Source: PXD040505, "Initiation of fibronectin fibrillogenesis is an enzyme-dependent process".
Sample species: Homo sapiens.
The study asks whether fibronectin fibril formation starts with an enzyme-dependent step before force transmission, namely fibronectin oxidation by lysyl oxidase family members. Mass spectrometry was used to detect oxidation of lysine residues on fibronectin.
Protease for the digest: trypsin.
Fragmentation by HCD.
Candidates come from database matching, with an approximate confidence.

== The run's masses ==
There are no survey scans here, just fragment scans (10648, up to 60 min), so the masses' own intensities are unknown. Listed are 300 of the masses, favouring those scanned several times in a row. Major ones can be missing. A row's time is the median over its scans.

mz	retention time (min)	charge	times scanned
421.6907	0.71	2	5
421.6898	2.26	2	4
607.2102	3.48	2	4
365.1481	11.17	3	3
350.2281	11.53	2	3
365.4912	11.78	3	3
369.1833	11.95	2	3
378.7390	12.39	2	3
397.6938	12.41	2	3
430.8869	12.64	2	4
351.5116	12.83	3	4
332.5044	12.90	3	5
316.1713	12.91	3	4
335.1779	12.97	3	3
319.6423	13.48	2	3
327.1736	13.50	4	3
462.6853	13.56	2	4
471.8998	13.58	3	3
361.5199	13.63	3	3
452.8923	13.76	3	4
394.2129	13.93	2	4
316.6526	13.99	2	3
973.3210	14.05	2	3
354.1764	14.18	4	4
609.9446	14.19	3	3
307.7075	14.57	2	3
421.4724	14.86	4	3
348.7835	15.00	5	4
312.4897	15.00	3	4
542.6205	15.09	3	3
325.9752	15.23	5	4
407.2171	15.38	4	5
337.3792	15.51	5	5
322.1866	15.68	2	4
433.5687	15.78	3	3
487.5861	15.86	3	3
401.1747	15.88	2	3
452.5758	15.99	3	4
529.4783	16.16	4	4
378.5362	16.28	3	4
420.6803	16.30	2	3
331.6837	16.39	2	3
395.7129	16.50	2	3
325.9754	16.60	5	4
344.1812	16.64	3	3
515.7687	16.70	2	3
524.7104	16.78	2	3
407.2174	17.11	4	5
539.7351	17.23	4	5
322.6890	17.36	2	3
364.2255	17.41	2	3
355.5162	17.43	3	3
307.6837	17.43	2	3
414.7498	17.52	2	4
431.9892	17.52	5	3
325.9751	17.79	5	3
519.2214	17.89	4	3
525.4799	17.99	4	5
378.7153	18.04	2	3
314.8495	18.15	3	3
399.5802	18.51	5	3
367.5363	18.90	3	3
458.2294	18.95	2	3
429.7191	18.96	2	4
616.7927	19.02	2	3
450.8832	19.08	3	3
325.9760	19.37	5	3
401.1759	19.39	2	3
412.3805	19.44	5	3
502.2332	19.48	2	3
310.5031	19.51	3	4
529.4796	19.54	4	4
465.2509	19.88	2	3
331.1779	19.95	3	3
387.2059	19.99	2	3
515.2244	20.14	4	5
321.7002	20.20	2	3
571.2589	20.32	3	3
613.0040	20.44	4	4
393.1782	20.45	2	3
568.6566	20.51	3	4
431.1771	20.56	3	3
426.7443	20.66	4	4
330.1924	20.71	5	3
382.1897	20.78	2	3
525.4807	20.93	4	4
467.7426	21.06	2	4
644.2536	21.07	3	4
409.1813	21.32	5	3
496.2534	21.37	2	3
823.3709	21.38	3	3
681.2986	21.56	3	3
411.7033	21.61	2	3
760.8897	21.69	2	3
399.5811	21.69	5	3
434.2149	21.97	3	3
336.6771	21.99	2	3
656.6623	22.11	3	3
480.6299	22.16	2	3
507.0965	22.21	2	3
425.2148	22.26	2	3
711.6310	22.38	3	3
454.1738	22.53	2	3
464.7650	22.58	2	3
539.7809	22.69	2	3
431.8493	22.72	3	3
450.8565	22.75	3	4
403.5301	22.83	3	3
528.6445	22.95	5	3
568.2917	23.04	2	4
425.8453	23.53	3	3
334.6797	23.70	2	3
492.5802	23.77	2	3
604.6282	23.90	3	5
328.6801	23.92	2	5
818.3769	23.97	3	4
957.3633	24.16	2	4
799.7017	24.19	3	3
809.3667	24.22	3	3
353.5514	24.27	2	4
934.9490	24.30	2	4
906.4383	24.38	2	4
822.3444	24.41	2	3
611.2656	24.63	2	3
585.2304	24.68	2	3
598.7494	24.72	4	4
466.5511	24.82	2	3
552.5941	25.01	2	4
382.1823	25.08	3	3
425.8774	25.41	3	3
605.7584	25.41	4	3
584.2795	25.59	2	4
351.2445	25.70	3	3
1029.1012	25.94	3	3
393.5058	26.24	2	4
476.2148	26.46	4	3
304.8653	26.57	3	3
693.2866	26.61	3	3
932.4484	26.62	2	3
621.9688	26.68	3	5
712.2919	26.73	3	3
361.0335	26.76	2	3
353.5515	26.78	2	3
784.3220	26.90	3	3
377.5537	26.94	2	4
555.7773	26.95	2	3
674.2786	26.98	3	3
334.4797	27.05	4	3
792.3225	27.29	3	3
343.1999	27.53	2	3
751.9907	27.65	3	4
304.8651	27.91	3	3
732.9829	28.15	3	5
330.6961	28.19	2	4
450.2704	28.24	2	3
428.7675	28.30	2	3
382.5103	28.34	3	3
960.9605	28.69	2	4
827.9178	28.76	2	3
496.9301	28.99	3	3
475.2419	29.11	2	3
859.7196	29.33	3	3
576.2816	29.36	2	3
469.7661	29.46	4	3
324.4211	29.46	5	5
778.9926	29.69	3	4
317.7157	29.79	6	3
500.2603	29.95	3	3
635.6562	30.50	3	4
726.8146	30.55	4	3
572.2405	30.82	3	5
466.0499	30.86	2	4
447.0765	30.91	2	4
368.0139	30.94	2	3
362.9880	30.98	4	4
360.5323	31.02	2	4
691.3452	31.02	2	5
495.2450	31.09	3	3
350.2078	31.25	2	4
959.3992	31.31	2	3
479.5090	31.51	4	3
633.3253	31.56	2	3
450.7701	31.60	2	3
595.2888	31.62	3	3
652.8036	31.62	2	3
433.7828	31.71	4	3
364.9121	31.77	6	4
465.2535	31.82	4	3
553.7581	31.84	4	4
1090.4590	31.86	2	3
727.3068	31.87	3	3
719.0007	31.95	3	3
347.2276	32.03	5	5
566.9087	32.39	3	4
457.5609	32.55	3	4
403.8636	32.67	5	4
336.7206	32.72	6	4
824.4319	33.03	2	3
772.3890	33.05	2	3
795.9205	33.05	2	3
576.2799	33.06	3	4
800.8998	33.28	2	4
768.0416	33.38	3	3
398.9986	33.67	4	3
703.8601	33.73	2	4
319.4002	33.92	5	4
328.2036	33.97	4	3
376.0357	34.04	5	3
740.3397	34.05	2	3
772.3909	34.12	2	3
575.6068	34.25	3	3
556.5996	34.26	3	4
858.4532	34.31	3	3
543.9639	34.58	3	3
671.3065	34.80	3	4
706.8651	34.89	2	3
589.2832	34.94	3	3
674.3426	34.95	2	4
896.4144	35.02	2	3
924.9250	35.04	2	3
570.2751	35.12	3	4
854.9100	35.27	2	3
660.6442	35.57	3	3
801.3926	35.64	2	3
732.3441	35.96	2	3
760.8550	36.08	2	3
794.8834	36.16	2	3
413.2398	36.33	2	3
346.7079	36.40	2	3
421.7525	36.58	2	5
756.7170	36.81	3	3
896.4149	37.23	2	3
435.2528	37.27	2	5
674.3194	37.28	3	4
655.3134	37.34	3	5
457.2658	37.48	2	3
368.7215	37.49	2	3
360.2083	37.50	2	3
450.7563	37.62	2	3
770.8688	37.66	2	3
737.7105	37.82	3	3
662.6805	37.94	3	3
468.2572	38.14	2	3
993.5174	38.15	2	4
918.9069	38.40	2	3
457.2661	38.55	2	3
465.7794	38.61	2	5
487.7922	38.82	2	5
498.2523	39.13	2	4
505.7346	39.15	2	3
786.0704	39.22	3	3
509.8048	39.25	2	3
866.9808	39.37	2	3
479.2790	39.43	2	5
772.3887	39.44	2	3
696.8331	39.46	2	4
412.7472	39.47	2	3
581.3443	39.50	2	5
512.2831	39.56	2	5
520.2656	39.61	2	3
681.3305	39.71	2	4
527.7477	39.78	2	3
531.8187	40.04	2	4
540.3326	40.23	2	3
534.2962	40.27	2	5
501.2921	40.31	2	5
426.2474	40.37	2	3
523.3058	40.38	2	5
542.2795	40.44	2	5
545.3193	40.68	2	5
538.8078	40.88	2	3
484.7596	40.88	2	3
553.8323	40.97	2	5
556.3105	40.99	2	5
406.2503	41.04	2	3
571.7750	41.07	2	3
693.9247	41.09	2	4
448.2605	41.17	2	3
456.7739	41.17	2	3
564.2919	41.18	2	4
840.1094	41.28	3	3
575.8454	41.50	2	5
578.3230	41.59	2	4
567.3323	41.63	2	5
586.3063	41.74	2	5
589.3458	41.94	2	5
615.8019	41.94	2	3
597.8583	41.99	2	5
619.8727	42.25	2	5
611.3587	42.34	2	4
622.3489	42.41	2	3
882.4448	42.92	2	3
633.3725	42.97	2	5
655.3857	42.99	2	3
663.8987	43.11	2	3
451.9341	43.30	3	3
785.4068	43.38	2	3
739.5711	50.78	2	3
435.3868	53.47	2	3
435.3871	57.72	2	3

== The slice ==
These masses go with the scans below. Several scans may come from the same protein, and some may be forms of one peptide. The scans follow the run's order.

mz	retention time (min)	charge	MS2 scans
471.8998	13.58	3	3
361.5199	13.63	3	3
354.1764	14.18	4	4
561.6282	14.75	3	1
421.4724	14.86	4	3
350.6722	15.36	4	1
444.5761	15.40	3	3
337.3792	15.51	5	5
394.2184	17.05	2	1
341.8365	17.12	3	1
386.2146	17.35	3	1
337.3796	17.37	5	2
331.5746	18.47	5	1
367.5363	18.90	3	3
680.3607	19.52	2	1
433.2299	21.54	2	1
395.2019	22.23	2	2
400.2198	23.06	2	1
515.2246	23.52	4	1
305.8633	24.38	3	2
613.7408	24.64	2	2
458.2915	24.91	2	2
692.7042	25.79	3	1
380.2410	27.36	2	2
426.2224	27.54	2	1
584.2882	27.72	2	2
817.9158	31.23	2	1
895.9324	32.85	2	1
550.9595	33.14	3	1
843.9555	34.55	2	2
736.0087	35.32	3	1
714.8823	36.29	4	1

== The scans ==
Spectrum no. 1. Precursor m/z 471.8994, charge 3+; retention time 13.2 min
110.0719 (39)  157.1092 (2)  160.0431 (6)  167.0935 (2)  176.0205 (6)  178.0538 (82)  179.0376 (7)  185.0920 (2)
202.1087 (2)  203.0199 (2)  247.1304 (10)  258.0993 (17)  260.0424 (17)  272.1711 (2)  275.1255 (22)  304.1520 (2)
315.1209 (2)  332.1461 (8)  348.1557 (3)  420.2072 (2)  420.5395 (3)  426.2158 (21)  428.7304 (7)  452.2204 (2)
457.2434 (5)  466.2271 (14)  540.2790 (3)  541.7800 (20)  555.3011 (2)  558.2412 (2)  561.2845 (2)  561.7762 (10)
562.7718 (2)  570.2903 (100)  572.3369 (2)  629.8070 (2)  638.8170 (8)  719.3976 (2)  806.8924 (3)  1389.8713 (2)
Candidates:
1) HHPE[Carbamidomethyl]HFSGRPR, probability 0.55
2) HHPEH[Carbamidomethyl]FSGRPR, probability 0.10
3) HH[Carbamidomethyl]PEHFSGRPR, probability 0.05
4) something unlisted, probability 0.30
Peak labels (top candidate):
imm H 110.07
y1-H2O 157.11
a2 247.13
y2 272.17
b2 275.13
b5++ 348.16
y10+++ 426.22
y7++ 428.73
precursor-NH3+++ 466.23
y5-NH3 555.30
b4 558.24
y9-H2O++ 561.28
y9-NH3++ 561.78
y9++ 570.29
y5 572.34
y10-H2O++ 629.81
y10++ 638.82
y6 719.40

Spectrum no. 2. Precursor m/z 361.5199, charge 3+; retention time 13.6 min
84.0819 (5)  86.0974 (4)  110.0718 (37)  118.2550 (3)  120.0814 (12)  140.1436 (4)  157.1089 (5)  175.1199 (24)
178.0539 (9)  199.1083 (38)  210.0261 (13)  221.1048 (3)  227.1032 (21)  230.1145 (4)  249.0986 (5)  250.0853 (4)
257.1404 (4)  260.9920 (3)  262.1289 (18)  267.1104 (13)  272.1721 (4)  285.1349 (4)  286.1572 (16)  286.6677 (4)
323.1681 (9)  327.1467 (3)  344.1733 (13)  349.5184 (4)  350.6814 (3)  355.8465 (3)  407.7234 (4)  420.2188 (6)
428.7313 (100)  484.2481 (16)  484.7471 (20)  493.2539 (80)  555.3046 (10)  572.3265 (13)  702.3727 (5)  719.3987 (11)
Candidates:
1) PEHFSGRPR, probability 0.99
Peak labels:
imm H 110.07
imm F 120.08
y1-H2O 157.11
y1 175.12
a2 199.11
b2 227.10
EH-H2O internal 249.10
HF-CO internal 257.14
EH internal 267.11
y2 272.17
HF internal 285.13
y7+++ 286.16
y5++ 286.67
precursor-NH3+++ 355.85
y7-NH3++ 420.22
y7++ 428.73
y8-H2O++ 484.25
y8++ 493.25
y5-NH3 555.30
y5 572.33
y6-NH3 702.37
y6 719.40

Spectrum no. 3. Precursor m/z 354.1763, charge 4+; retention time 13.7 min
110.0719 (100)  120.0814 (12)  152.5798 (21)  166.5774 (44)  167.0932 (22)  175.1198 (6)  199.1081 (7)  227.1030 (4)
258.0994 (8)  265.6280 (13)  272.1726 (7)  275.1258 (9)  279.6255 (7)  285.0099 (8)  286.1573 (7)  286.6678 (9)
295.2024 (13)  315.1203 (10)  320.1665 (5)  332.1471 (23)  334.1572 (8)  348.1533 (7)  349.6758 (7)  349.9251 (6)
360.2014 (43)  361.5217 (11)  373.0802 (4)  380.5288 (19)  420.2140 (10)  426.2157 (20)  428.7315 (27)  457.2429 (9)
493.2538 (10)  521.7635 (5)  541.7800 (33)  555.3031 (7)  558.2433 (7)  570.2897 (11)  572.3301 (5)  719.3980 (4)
Candidates:
1) HH[Carbamidomethyl]PEHFSGRPR, probability 0.25
2) H[Carbamidomethyl]HPEHFSGRPR, probability 0.25
3) [Carbamidomethyl]-HHPEHFSGRPR, probability 0.25
4) something unlisted, probability 0.25
Peak labels (top candidate):
imm H 110.07
imm F 120.08
b2++ 166.58
y1 175.12
PE-CO internal 199.11
PE internal 227.10
y2 272.17
b4++ 279.63
y7+++ 286.16
y5++ 286.67
b2 332.15
b5++ 348.15
precursor-H2O++++ 349.68
precursor-NH3++++ 349.93
y6++ 360.20
y9+++ 361.52
y7-NH3++ 420.21
y10+++ 426.22
y7++ 428.73
y8++ 493.25
y9++ 541.78
y5-NH3 555.30
b4 558.24
y5 572.33
y6 719.40

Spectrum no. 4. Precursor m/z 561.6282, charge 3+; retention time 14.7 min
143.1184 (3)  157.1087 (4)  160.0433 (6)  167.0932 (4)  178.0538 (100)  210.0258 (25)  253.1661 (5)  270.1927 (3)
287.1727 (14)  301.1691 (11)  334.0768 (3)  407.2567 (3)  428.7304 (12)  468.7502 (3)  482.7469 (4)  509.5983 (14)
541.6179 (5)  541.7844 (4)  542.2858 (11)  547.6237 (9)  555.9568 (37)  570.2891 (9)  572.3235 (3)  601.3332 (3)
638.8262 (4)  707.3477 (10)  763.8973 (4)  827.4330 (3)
Against scan 2, the neutral mass is about 600.32 Da heavier. Recurring here: that scan's y5 and y7++. Shifted by that mass: scan 2's b2 to 827.43 (b6 here).
Candidates:
1) IRHH[Carbamidomethyl]PEHFSGRPR, probability 0.85
2) IRH[Carbamidomethyl]HPEHFSGRPR, probability 0.05
Peak labels (top candidate):
y1-H2O 157.11
b2-NH3 253.17
b2 270.19
b4++ 301.17
b3 407.26
y7++ 428.73
b7++ 482.75
y9++ 541.78
precursor-NH3+++ 555.96
y5 572.32
b4 601.33
y10++ 638.83
y11++ 707.35
b6 827.43

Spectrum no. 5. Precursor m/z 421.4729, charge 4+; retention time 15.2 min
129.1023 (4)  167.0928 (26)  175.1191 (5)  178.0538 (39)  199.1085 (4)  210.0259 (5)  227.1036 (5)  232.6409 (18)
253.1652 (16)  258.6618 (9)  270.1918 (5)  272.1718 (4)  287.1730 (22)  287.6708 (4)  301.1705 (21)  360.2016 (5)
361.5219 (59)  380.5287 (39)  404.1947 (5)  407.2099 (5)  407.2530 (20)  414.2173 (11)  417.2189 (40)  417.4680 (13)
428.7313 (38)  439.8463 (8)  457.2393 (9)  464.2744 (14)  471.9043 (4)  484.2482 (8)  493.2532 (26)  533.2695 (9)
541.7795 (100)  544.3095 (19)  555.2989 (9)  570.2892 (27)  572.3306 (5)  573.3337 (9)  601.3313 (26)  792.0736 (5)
Candidates: no reliable match

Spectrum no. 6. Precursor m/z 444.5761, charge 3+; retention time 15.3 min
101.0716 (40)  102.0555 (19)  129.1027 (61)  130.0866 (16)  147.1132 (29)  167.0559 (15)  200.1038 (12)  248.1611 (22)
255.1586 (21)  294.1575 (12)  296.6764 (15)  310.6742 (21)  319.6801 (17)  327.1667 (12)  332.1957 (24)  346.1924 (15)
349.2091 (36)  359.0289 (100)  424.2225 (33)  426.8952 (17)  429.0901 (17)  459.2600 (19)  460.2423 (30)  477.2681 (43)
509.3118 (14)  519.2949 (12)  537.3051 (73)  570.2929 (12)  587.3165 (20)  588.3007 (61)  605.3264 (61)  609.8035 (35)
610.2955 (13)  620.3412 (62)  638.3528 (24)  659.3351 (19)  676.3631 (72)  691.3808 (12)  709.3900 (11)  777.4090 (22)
Candidates:
1) ESKPLTAQQTTK, probability 0.99
Peak labels:
imm Q 101.07
a1 102.06
y1-H2O 129.10
y1-NH3 130.09
y1 147.11
AQ internal 200.10
y2 248.16
b6-H2O++ 319.68
b3-H2O 327.17
y3 349.21
b4-H2O 424.22
y4-H2O 459.26
y4-NH3 460.24
y4 477.27
b5-H2O 537.31
y5-H2O 587.32
y5-NH3 588.30
y5 605.33
b6-H2O 638.35
y6-NH3 659.34
y6 676.36
b7-H2O 709.39
y7 777.41

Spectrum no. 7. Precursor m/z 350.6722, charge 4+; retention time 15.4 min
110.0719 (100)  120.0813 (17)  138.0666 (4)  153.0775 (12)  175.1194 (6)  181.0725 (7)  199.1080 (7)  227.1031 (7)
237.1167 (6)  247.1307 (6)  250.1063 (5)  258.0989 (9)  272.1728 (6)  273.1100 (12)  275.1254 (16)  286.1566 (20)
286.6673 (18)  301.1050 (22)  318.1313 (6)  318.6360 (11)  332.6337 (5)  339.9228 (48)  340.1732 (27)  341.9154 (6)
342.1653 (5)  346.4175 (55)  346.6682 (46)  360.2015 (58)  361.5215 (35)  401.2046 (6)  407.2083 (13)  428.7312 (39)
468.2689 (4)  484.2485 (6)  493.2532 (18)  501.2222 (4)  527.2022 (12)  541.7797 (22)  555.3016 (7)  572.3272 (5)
Relative to scan 4, this peptide measures about 283.20 Da lighter. Shared peaks include that scan's y5, y7++ and y9++. Shifted by that mass: scan 4's b4 to 318.13 (b2 here).
Candidates:
1) [Carbamyl]-HHPEHFSGRPR, probability 0.75
2) something unlisted, probability 0.25
Peak labels:
imm H 110.07
imm F 120.08
a1 153.08
y1 175.12
b1 181.07
PE-CO internal 199.11
PE internal 227.10
y8++++ 247.13
y2 272.17
y7+++ 286.16
y5++ 286.67
b2 318.13
precursor-NH3++++ 346.42
precursor-NH3++++ iso1 346.67
y6++ 360.20
y9+++ 361.52
y10+++ 407.21
y7++ 428.73
y4-NH3 468.27
y8-H2O++ 484.25
y8++ 493.25
HPEH internal 501.22
y9++ 541.78
y5-NH3 555.30
y5 572.33

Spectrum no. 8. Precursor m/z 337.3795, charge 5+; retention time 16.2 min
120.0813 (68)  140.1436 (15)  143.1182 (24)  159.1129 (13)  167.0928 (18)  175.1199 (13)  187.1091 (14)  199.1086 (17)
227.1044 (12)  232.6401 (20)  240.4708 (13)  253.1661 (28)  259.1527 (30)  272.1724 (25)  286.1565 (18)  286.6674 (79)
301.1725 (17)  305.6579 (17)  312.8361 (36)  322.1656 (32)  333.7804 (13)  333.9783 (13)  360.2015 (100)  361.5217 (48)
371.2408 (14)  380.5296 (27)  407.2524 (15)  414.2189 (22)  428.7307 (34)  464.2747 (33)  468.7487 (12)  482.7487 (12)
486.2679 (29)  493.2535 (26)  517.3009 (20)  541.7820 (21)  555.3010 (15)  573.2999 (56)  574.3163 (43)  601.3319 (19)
Candidates:
1) [Carbamidomethyl]-IRHHPEHFSGRPR, probability 0.35
2) IRH[Carbamidomethyl]HPEHFSGRPR, probability 0.20
3) IRHH[Carbamidomethyl]PEHFSGRPR, probability 0.15
4) something unlisted, probability 0.30
Peak labels (top candidate):
imm F 120.08
a1 143.12
y1 175.12
PE-CO internal 199.11
PE internal 227.10
b3++ 232.64
y6+++ 240.47
y2 272.17
y7+++ 286.16
y5++ 286.67
b4++ 301.17
b7+++ 322.17
precursor-H2O^5 333.78
precursor-NH3^5 333.98
y6++ 360.20
y9+++ 361.52
b6++ 414.22
y7++ 428.73
b3 464.27
b7++ 482.75
y8++ 493.25
y9++ 541.78
y5-NH3 555.30
b4 601.33

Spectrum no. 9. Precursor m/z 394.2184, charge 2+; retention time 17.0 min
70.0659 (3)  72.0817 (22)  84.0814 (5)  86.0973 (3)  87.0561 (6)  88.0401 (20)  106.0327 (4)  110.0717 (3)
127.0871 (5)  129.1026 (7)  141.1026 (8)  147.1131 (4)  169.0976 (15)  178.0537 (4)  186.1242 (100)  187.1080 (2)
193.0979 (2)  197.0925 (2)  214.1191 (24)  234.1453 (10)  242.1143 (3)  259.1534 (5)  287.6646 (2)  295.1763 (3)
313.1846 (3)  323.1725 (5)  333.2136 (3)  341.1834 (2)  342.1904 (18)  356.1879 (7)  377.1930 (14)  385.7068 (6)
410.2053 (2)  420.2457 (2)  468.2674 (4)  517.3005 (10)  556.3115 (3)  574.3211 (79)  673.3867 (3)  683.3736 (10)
Candidates:
1) NVGPSVSK, probability 0.99
Peak labels:
imm P 70.07
imm V 72.08
imm K-NH3 84.08
a1 87.06
y1-H2O 129.10
y1 147.11
SV-H2O internal 169.10
a2 186.12
SV internal 187.11
b2-NH3 197.09
b2 214.12
y2 234.15
GPS internal 242.11
y5++ 259.15
y6++ 287.66
y3 333.21
VGPS internal 341.18
precursor-NH3++ 385.71
y4 420.25
y5 517.30
y6-H2O 556.31
y6 574.32
y7 673.39

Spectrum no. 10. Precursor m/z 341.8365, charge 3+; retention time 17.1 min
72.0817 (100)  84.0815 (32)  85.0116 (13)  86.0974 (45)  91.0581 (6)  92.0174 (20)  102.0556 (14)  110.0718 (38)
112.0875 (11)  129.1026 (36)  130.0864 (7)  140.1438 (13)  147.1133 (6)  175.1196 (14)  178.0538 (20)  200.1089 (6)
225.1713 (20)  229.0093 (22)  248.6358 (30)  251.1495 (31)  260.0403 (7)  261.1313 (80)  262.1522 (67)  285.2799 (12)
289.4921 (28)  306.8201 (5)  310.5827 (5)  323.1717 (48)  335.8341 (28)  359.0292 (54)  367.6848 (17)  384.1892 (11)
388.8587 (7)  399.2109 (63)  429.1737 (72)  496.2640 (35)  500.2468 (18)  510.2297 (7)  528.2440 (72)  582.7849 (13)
Candidates:
1) [Formyl]-EDRVPHSR, probability 0.80
2) something unlisted, probability 0.20
Peak labels:
imm V 72.08
imm E 102.06
imm H 110.07
imm R-NH3 112.09
y1 175.12
y3++ 200.11
y4++ 248.64
y6+++ 251.15
y2 262.15
y7+++ 289.49
precursor-H2O+++ 335.83
y3 399.21
b3 429.17
y4 496.26
a4 500.25
b4-H2O 510.23
b4 528.24

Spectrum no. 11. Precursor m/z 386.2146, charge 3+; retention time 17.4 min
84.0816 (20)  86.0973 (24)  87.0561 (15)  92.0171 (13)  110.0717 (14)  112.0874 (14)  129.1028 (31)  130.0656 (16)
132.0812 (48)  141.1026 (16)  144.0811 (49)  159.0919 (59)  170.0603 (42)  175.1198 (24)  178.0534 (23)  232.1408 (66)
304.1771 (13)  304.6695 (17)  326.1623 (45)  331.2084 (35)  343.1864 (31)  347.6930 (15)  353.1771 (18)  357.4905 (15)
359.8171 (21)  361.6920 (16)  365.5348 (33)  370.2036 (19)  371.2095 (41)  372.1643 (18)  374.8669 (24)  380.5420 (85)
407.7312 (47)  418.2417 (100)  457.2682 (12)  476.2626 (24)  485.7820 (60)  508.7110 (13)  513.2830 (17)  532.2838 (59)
Candidates:
1) WRPK[Carbamidomethyl]NSVGR, probability 0.75
2) something unlisted, probability 0.25
Peak labels:
imm N 87.06
imm R-NH3 112.09
imm W 159.09
y1 175.12
y2 232.14
b4-H2O++ 304.18
b4-NH3++ 304.67
b2-NH3 326.16
y3 331.21
b2 343.19
b5-NH3++ 361.69
b5++ 370.20
precursor-NH3+++ 380.54
y7++ 407.73
y4 418.24
y8++ 485.78
y5 532.28

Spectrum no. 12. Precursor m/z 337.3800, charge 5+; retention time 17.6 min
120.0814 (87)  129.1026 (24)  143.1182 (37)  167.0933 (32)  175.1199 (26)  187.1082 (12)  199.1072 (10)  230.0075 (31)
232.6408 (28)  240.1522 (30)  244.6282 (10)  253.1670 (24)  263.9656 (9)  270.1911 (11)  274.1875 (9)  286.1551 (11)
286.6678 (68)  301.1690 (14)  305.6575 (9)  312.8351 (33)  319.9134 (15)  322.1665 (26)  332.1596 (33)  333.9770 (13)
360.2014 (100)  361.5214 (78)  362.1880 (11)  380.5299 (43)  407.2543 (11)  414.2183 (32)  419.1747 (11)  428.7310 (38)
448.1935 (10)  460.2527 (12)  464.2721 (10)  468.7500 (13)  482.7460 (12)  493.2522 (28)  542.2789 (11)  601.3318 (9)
Candidates:
1) IRH[Carbamidomethyl]HPEHFSGRPR, probability 0.50
2) IRHH[Carbamidomethyl]PEHFSGRPR, probability 0.15
3) [Carbamidomethyl]-IRHHPEHFSGRPR, probability 0.05
4) something unlisted, probability 0.30
Peak labels (top candidate):
imm F 120.08
y1 175.12
b3++ 232.64
b2-NH3 253.17
b2 270.19
y7+++ 286.16
y5++ 286.67
b4++ 301.17
b7+++ 322.17
precursor-NH3^5 333.98
y6++ 360.20
y9+++ 361.52
b6++ 414.22
y7++ 428.73
b3 464.27
b7++ 482.75
y8++ 493.25
b4 601.33

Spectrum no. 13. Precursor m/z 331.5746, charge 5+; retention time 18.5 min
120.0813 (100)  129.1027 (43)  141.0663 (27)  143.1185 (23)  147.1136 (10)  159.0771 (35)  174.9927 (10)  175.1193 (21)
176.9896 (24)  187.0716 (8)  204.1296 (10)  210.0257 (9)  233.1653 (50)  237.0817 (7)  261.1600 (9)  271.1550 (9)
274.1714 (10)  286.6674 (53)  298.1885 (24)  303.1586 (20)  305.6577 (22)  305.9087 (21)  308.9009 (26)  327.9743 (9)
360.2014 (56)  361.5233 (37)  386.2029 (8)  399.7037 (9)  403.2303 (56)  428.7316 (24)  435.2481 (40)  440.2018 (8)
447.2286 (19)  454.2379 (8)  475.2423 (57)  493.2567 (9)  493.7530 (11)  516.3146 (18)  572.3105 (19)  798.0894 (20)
Compared with scan 2, the neutral mass is about 571.30 Da heavier. Recurring here: scan 2's y1, y5++, y7++ and y8++.
Candidates:
1) [Formyl]-IRHHPEHFSGRPR, probability 0.85
2) something unlisted, probability 0.15
Peak labels:
imm F 120.08
y1 175.12
y5++ 286.67
b2 298.19
precursor-H2O^5 327.97
y6++ 360.20
y9+++ 361.52
b6++ 399.70
y7++ 428.73
b3 435.25
y8++ 493.26
b4 572.31

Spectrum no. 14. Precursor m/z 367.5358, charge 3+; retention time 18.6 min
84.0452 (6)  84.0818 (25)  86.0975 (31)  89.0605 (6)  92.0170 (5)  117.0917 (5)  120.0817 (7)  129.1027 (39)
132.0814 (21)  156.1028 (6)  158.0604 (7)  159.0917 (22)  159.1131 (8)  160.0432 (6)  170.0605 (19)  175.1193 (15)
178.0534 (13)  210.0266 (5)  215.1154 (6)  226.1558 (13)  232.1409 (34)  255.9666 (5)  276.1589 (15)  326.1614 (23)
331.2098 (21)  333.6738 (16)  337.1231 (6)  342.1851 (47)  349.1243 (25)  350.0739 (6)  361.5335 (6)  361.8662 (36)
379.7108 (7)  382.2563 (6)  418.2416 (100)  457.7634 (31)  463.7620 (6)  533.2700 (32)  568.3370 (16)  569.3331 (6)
Candidates:
1) WRPKN[Deamidated]SVGR, probability 0.99
Peak labels:
imm K-NH3 84.08
imm W 159.09
y1 175.12
y2-NH3 215.12
PK internal 226.16
y2 232.14
b4-NH3++ 276.16
b2-NH3 326.16
y3 331.21
b5-NH3++ 333.67
b5++ 342.19
precursor-H2O+++ 361.53
precursor-NH3+++ 361.87
y7++ 379.71
RPK internal 382.26
y4 418.24
y8++ 457.76
y5 533.27
b4 568.34

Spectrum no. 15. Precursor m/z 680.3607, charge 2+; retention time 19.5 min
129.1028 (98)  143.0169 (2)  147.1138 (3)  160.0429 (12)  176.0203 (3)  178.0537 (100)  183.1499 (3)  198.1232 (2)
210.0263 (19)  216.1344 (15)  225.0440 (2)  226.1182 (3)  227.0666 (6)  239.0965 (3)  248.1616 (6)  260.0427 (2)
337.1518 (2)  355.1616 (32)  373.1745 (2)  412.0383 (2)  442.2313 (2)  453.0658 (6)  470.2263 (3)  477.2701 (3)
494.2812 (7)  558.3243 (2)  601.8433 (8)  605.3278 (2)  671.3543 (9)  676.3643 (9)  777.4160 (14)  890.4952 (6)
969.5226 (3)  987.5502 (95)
Against scan 6, the neutral mass is about 28.00 Da heavier. Shared peaks include that scan's y1, y2, y4, y5, y6 and y7.
Candidates:
1) [Formyl]-ESKPLTAQQTTK, probability 0.85
2) something unlisted, probability 0.15
Peak labels:
y1-H2O 129.10
y1 147.11
SK-H2O internal 198.12
SK internal 216.13
b2-H2O 227.07
y2 248.16
b3-H2O 355.16
b3 373.17
b8++ 442.23
b4 470.23
y4 477.27
y9++ 494.28
y10++ 558.32
y11++ 601.84
y5 605.33
precursor-H2O++ 671.35
y6 676.36
y7 777.42
y8 890.50
y9 987.55

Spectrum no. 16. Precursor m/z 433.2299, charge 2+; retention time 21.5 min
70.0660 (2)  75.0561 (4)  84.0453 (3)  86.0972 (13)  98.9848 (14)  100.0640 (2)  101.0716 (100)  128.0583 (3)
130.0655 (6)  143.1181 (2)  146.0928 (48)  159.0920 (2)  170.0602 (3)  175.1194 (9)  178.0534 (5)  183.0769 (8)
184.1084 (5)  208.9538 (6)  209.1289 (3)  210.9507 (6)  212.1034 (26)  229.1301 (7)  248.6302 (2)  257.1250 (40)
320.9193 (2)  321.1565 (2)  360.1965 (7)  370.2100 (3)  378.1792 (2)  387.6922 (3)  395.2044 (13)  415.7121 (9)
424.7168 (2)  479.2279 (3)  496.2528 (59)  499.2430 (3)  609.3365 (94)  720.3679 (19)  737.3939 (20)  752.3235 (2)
Candidates:
1) [Carbamidomethyl]-AQITGYR, probability 0.90
Peak labels:
imm Q-NH3 84.05
imm L/I 86.10
a1 101.07
y1 175.12
a2 229.13
y4++ 248.63
b2 257.13
y2-NH3 321.16
y6-H2O++ 360.20
b3 370.21
y3-NH3 378.18
y3 395.20
precursor-NH3++ 424.72
y4-NH3 479.23
y4 496.25
y5 609.34
y6-NH3 720.37
y6 737.39

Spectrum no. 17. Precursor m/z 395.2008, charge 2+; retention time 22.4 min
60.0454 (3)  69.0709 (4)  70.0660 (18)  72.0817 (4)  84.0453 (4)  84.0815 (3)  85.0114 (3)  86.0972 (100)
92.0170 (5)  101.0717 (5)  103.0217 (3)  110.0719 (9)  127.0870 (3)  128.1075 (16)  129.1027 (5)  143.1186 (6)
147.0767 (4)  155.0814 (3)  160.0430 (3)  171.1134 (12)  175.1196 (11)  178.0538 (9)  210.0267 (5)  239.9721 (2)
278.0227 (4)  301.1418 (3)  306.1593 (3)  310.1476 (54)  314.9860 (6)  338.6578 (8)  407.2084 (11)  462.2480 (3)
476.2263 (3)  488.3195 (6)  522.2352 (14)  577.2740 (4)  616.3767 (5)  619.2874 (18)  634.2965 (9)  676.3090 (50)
Candidates:
1) IGPDTMR, probability 0.99
Peak labels:
imm P 70.07
imm L/I 86.10
GP-CO internal 127.09
a2 143.12
GP internal 155.08
b2 171.11
y1 175.12
y5-H2O++ 301.14
y2 306.16
y5++ 310.15
y6++ 338.66
y3 407.21
y4 522.24
y5 619.29
y6 676.31

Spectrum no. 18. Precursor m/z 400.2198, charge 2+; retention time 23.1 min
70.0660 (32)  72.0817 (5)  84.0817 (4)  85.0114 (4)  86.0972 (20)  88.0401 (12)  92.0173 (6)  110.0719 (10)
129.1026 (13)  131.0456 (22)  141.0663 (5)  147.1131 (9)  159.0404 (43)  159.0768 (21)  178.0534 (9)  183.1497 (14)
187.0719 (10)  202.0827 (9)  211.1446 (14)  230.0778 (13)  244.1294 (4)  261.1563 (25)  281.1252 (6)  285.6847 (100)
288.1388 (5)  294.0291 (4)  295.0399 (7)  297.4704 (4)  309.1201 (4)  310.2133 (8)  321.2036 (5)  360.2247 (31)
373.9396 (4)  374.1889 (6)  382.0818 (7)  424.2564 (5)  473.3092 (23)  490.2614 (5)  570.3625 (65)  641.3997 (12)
Candidates:
1) [Carbamyl]-DAPIVNK, probability 0.90
Peak labels:
imm P 70.07
imm V 72.08
imm K-NH3 84.08
imm L/I 86.10
imm D 88.04
y1-H2O 129.10
a1 131.05
y1 147.11
b1 159.04
PI-CO internal 183.15
a2 202.08
PI internal 211.14
b2 230.08
y2-NH3 244.13
y2 261.16
y5++ 285.68
b3-H2O 309.12
PIV internal 310.21
y6++ 321.20
y3 360.22
PIVN internal 424.26
y4 473.31
y5 570.36
y6 641.40

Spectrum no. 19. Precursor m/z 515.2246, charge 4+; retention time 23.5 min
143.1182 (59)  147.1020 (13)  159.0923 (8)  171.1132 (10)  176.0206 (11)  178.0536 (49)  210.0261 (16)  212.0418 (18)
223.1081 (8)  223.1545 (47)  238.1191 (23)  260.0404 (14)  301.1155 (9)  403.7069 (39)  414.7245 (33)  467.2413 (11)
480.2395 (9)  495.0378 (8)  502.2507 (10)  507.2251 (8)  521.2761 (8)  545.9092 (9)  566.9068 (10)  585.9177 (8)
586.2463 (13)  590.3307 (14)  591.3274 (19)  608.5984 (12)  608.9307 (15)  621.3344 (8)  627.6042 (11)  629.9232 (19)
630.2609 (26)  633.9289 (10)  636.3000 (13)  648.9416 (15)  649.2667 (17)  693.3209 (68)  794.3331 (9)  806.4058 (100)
Candidates: unassigned

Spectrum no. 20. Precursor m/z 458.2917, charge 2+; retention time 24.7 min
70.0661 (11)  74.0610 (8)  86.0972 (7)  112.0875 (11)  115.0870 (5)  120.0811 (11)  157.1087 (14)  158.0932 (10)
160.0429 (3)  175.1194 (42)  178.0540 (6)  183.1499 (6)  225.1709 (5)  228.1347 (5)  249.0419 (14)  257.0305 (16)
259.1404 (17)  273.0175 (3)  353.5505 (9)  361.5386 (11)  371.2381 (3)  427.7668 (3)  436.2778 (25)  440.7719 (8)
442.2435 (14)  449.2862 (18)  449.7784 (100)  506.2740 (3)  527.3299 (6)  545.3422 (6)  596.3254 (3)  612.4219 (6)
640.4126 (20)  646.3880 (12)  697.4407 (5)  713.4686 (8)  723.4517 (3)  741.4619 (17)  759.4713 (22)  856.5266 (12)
Candidates:
1) RLTVGLTR, probability 0.99
Peak labels:
imm T 74.06
imm L/I 86.10
imm R-NH3 112.09
y1-H2O 157.11
y1-NH3 158.09
y1 175.12
y2-NH3 259.14
b3 371.24
precursor-H2O++ 449.29
precursor-NH3++ 449.78
b5 527.33
y5 545.34
a6 612.42
b6 640.41
y6 646.39
a7 713.47
b7-H2O 723.45
b7 741.46
y7 759.47

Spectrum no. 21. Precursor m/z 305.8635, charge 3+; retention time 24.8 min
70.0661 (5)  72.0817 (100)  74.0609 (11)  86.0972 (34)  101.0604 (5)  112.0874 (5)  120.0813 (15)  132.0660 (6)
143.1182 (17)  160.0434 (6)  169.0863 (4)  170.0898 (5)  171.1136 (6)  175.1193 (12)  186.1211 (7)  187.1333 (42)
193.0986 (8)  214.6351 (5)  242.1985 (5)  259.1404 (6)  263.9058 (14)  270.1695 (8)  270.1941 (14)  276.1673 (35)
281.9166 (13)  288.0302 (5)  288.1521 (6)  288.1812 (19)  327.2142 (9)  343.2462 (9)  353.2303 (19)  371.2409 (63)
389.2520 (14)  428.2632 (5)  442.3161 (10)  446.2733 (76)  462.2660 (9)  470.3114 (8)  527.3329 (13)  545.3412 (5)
Same neutral mass as scan 20, at another charge and at about the same time. Recurring here: scan 20's b3, b5, y1 and y5.
Candidates:
1) RLTVGLTR, probability 0.99
Peak labels:
imm V 72.08
imm T 74.06
imm L/I 86.10
imm R-NH3 112.09
GL-CO internal 143.12
GL internal 171.11
y1 175.12
y4-H2O++ 214.64
a2 242.20
y2-NH3 259.14
b2 270.19
y2 276.17
a3 343.25
b3-H2O 353.23
b3 371.24
y3 389.25
y4-H2O 428.26
a4 442.32
y4 446.27
b4 470.31
b5 527.33
y5 545.34

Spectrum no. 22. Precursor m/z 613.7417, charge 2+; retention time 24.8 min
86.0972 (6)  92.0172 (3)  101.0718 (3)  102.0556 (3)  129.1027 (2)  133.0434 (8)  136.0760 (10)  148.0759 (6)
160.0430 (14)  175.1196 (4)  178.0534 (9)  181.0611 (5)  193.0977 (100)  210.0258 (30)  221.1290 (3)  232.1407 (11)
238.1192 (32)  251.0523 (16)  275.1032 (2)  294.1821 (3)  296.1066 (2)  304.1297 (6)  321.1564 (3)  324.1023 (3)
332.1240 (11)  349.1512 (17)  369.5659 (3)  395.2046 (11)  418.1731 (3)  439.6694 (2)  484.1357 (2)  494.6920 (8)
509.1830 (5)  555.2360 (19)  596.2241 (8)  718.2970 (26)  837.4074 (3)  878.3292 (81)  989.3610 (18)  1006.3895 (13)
Candidates:
1) [Carbamidomethyl]-YQC[Carbamidomethyl]YC[Carbamidomethyl]YGR, probability 0.75
2) something unlisted, probability 0.25
Peak labels:
imm Q 101.07
imm C(cam) 133.04
imm Y 136.08
y1 175.12
a1 193.10
y2 232.14
C[Carbamidomethyl]Y-CO internal 296.11
a2 321.16
C[Carbamidomethyl]Y internal 324.10
b2-NH3 332.12
b2 349.15
y3 395.20
y6++ 439.67
C[Carbamidomethyl]YC[Carbamidomethyl] internal 484.14
b3 509.18
y4 555.24
y5 718.30
y6 878.33
y7-NH3 989.36
y7 1006.39

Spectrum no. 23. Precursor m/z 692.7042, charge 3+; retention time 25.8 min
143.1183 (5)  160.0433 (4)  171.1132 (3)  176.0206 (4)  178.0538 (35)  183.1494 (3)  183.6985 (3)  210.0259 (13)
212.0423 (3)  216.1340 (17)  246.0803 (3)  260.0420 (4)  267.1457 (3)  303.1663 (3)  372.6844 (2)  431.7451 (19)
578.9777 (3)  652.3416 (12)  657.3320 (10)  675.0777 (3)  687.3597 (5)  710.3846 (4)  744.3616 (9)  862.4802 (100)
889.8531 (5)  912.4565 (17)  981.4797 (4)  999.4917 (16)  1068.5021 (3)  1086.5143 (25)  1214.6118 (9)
Candidates:
1) AVTGRGDSPASSKPISINYR, probability 0.90
Peak labels:
a2 143.12
b2 171.11
SK internal 216.13
SSK internal 303.17
b8++ 372.68
y7++ 431.75
y5 652.34
b7 657.33
y13++ 710.38
b8 744.36
y7 862.48
b10 912.46
b11-H2O 981.48
b11 999.49
b12-H2O 1068.50
b12 1086.51
b13 1214.61

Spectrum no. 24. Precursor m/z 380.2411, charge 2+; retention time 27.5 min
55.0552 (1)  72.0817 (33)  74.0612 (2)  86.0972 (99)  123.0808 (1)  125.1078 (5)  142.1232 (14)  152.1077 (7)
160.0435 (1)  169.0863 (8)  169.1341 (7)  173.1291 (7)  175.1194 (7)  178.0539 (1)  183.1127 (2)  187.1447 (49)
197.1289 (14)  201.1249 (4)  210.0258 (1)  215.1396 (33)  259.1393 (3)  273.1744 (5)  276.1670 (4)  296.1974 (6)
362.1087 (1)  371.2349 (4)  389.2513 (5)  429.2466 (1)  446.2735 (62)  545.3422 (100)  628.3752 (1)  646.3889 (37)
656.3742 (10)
Relative to scan 21, the neutral mass is about 156.10 Da lighter. The peaks in common include that scan's y1, y2, y3, y4 and y5. Shifted by that mass: that scan's b3 to 215.14 (b2 here).
Candidates:
1) LTVGLTR, probability 0.99
Peak labels:
imm V 72.08
imm T 74.06
imm L/I 86.10
TV-CO internal 173.13
y1 175.12
TV-H2O internal 183.11
a2 187.14
b2-H2O 197.13
TV internal 201.12
b2 215.14
y2-NH3 259.14
y5++ 273.17
y2 276.17
b3-H2O 296.20
y3 389.25
y4-NH3 429.25
y4 446.27
y5 545.34
y6-H2O 628.38
y6 646.39

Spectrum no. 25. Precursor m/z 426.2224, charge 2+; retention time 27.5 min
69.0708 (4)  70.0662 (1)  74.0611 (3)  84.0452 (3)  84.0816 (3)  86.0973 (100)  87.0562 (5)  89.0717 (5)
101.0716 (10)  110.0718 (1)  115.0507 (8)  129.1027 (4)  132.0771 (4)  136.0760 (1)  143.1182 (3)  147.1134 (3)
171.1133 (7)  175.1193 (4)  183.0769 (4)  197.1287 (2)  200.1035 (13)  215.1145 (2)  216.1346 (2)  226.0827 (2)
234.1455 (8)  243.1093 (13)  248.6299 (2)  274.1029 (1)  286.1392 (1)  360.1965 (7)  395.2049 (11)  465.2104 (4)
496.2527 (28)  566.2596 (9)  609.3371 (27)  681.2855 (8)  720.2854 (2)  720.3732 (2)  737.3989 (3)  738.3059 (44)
Against scan 16, the neutral mass is about 14.01 Da lighter. The peaks in common include that scan's y1, y3, y4, y4++, y5 and y6. Shifted by that mass: that scan's b2 to 243.11.
Candidates:
1) [Carbamyl]-AQITGYR, probability 0.90
Peak labels:
imm T 74.06
imm Q-NH3 84.05
imm L/I 86.10
a1 87.06
imm Q 101.07
b1 115.05
imm Y 136.08
y1 175.12
a2 215.11
b2-NH3 226.08
b2 243.11
y4++ 248.63
y6-H2O++ 360.20
y3 395.20
y4 496.25
y5 609.34
y6-NH3 720.37
y6 737.40

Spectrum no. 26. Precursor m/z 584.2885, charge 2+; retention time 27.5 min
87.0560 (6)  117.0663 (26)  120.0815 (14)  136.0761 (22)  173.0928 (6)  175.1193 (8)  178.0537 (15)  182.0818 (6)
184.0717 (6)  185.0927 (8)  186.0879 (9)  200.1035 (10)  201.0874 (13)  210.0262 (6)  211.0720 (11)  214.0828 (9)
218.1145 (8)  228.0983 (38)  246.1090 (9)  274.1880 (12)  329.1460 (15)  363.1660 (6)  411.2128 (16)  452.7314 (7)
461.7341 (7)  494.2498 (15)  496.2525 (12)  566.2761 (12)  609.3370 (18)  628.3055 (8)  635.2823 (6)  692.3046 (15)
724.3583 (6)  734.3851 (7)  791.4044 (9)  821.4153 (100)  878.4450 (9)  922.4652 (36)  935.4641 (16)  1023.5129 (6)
Candidates:
1) [Carbamidomethyl]-STTPDITGYR, probability 0.85
2) something unlisted, probability 0.15
Peak labels:
a1 117.07
imm Y 136.08
y1 175.12
a2 218.11
b2-H2O 228.10
b2 246.11
b3-H2O 329.15
y7++ 411.21
y8-H2O++ 452.73
y8++ 461.73
y4 496.25
y5 609.34
y6 724.36
y7 821.42
y8 922.47
y9 1023.51

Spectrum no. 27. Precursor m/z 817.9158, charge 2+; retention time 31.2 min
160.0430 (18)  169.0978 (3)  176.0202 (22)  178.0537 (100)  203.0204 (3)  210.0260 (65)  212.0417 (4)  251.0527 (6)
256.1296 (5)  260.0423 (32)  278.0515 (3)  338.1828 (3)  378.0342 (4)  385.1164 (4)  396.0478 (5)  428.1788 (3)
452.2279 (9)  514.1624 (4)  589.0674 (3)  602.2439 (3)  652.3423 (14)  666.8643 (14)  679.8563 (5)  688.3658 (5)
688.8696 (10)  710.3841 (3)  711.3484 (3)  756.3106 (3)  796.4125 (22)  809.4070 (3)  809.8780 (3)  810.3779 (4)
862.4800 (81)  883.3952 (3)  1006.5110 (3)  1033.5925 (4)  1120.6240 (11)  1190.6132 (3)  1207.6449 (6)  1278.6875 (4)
Candidates:
1) GDSPASSK[Carbamyl]PISINYR, probability 0.90
Peak labels:
SPA internal 256.13
y2 338.18
b5 428.18
y3 452.23
b7 602.24
y5 652.34
y12-NH3++ 679.86
y12++ 688.37
b8-NH3 756.31
precursor-NH3++ 809.41
y7 862.48
y9 1120.62
y10-NH3 1190.61
y10 1207.64
y11 1278.69

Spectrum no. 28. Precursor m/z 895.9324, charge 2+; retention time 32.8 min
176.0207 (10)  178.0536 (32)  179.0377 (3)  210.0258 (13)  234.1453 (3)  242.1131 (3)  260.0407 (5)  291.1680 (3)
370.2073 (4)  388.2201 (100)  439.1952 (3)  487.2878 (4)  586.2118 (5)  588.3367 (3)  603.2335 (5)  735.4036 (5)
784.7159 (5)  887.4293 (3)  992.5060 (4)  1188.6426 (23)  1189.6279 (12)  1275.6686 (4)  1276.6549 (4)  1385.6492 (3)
Candidates:
1) GETGGNSPVQEFTVPGSK, probability 0.99
Peak labels:
y2 234.15
PGS internal 242.11
y3 291.17
y4-H2O 370.21
y4 388.22
y5 487.29
b7-NH3 586.21
y6 588.34
b7 603.23
y7 735.40
precursor-NH3++ 887.43
y9 992.51
y11 1188.64
y12 1275.67
b14-H2O 1385.65

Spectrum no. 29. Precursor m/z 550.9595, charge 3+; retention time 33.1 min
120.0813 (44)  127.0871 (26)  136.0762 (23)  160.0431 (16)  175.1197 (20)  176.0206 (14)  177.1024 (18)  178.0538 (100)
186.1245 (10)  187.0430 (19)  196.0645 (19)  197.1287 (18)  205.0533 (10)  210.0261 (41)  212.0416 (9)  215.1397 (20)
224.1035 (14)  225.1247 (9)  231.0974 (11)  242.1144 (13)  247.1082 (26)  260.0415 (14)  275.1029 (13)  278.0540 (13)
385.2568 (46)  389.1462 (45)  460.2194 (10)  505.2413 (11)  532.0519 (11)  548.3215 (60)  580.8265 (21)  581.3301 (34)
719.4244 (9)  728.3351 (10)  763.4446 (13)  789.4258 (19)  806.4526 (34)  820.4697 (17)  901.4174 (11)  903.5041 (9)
Candidates:
1) QYNVGPSVSK[Carbamyl]YPLR, probability 0.40
2) something unlisted, probability 0.60
Peak labels:
imm Y 136.08
y1 175.12
GPS-H2O internal 224.10
GPS internal 242.11
b2-NH3 275.10
y3 385.26
b3-NH3 389.15
b4 505.24
y4 548.32
y5 719.42
b7-H2O 728.34
y6-NH3 789.43
y6 806.45

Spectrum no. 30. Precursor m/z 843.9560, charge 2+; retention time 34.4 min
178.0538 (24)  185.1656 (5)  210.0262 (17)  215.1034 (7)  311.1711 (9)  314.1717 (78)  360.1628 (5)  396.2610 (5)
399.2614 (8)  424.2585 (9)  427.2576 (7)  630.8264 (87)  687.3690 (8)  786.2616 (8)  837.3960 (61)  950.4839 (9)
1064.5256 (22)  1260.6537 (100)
Candidates:
1) VDVIPVNLPGEH[Carbamidomethyl]GQR, probability 0.30
2) VDVIPVNLPGE[Carbamidomethyl]HGQR, probability 0.10
3) something unlisted, probability 0.60
Peak labels (top candidate):
b2 215.10
PVN internal 311.17
b3 314.17
a4 399.26
IPVN internal 424.26
b4 427.26
y11++ 630.83
y12++ 687.37
y7 837.40
y8 950.48
y9 1064.53
y11 1260.65

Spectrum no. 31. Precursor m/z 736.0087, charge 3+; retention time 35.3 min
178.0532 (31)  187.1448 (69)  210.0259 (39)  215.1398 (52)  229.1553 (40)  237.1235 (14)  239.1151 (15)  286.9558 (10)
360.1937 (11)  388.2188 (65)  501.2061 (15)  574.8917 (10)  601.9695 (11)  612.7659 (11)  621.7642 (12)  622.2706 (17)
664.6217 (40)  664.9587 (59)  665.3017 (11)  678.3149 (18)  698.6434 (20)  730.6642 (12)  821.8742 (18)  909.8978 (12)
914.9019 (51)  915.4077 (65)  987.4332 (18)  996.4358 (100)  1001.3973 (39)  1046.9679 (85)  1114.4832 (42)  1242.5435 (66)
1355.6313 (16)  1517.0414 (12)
Candidates:
1) ITYGETGGNSPVQEFTVPGSK and a potassium ion in place of a proton (+37.956 Da), position not fixed by the fragments, probability 0.40
2) something unlisted, probability 0.60
Peak labels:
a2 187.14
b2 215.14
b3-H2O 360.19
y4 388.22
b6 665.30
y16++ 821.87
y18++ 914.90
y18++ iso1 915.41
y19-H2O++ 987.43
y19++ 996.44
y20++ 1046.97

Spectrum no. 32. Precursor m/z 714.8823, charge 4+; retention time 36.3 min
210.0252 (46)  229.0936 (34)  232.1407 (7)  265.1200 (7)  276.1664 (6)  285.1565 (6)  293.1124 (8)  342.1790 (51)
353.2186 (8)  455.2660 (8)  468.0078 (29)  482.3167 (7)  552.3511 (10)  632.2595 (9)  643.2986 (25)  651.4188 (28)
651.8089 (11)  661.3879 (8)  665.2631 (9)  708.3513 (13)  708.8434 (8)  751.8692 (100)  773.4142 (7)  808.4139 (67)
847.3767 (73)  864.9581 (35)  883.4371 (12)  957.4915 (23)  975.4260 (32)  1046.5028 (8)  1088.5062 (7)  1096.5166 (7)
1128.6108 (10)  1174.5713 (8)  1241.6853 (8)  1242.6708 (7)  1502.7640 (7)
Candidates:
1) GLKPGVVYEGQLISIQQYGH[Carbamidomethyl]QEVTR, probability 0.50
2) GLKPGVVYEGQLISIQQYGHQE[Carbamidomethyl]VTR, probability 0.20
3) something unlisted, probability 0.30
Peak labels (top candidate):
YE-CO internal 265.12
y2 276.17
YE internal 293.11
PGVV internal 353.22
b6 552.35
y10-NH3++ 643.30
b7 651.42
y10++ 651.81
y11++ 708.35
y12++ 751.87
y13++ 808.41
y14++ 864.96
y7 883.44
y16++ 957.49
y8 1046.50
b11 1128.61
y9 1174.57
b12 1241.69

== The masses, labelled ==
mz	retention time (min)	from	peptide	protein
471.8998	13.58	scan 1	HHPE[Carbamidomethyl]HFSGRPR (uncertain)	FN1, if the peptide is right
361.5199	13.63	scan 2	PEHFSGRPR	FN1
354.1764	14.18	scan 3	HH[Carbamidomethyl]PEHFSGRPR (only a guess)	FN1, if the peptide is right
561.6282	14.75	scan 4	IRHH[Carbamidomethyl]PEHFSGRPR (site uncertain)	FN1
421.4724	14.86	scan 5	unknown	-
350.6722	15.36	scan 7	[Carbamyl]-HHPEHFSGRPR (uncertain)	FN1, if the peptide is right
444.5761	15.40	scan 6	ESKPLTAQQTTK	FN1
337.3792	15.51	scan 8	[Carbamidomethyl]-IRHHPEHFSGRPR (only a guess)	FN1, if the peptide is right
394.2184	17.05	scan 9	NVGPSVSK	FN1
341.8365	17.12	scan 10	[Formyl]-EDRVPHSR (uncertain)	FN1, if the peptide is right
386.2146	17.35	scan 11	WRPK[Carbamidomethyl]NSVGR (uncertain)	FN1, if the peptide is right
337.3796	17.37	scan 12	IRH[Carbamidomethyl]HPEHFSGRPR (only a guess)	FN1, if the peptide is right
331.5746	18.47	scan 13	[Formyl]-IRHHPEHFSGRPR	FN1
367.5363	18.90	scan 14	WRPKN[Deamidated]SVGR	FN1
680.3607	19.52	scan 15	[Formyl]-ESKPLTAQQTTK	FN1
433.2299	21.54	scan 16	[Carbamidomethyl]-AQITGYR	FN1
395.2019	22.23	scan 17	IGPDTMR	FN1
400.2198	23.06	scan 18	[Carbamyl]-DAPIVNK	FN1
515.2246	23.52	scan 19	unknown	-
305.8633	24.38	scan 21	RLTVGLTR	FN1
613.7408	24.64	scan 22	[Carbamidomethyl]-YQC[Carbamidomethyl]YC[Carbamidomethyl]YGR (uncertain)	FN1, if the peptide is right
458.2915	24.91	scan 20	RLTVGLTR	FN1
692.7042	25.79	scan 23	AVTGRGDSPASSKPISINYR	FN1
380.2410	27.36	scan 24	LTVGLTR	FN1
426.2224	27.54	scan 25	[Carbamyl]-AQITGYR	FN1
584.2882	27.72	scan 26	[Carbamidomethyl]-STTPDITGYR	FN1
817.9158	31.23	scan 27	GDSPASSK[Carbamyl]PISINYR	FN1
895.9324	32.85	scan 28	GETGGNSPVQEFTVPGSK	FN1
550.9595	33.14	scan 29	QYNVGPSVSK[Carbamyl]YPLR (only a guess)	FN1, if the peptide is right
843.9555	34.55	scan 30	VDVIPVNLPGEH[Carbamidomethyl]GQR (only a guess)	FN1, if the peptide is right
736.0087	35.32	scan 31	ITYGETGGNSPVQEFTVPGSK, carrying a potassium ion in place of a proton (+37.956 Da) at an undetermined site (only a guess)	FN1, if the peptide is right
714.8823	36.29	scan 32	GLKPGVVYEGQLISIQQYGH[Carbamidomethyl]QEVTR (uncertain)	FN1, if the peptide is right

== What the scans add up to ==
- Scans 2, 4, 6, 9, 13, 14, 15, 16, 17, 18, 20, 21, 23, 24, 25, 26, 27 and 28: 14 peptides of Fibronectin (FN1, P02751). These scans cover residues 645-653, 985-996, 1022-1035, 1043-1050, 1163-1169, 1198-1207, 1369-1375, 1481-1493, 1574-1591 and 1611-1630 of its 2477 residues. Scans 1, 3, 7, 8, 10, 11, 12, 22, 29, 30, 31 and 32 may belong here too.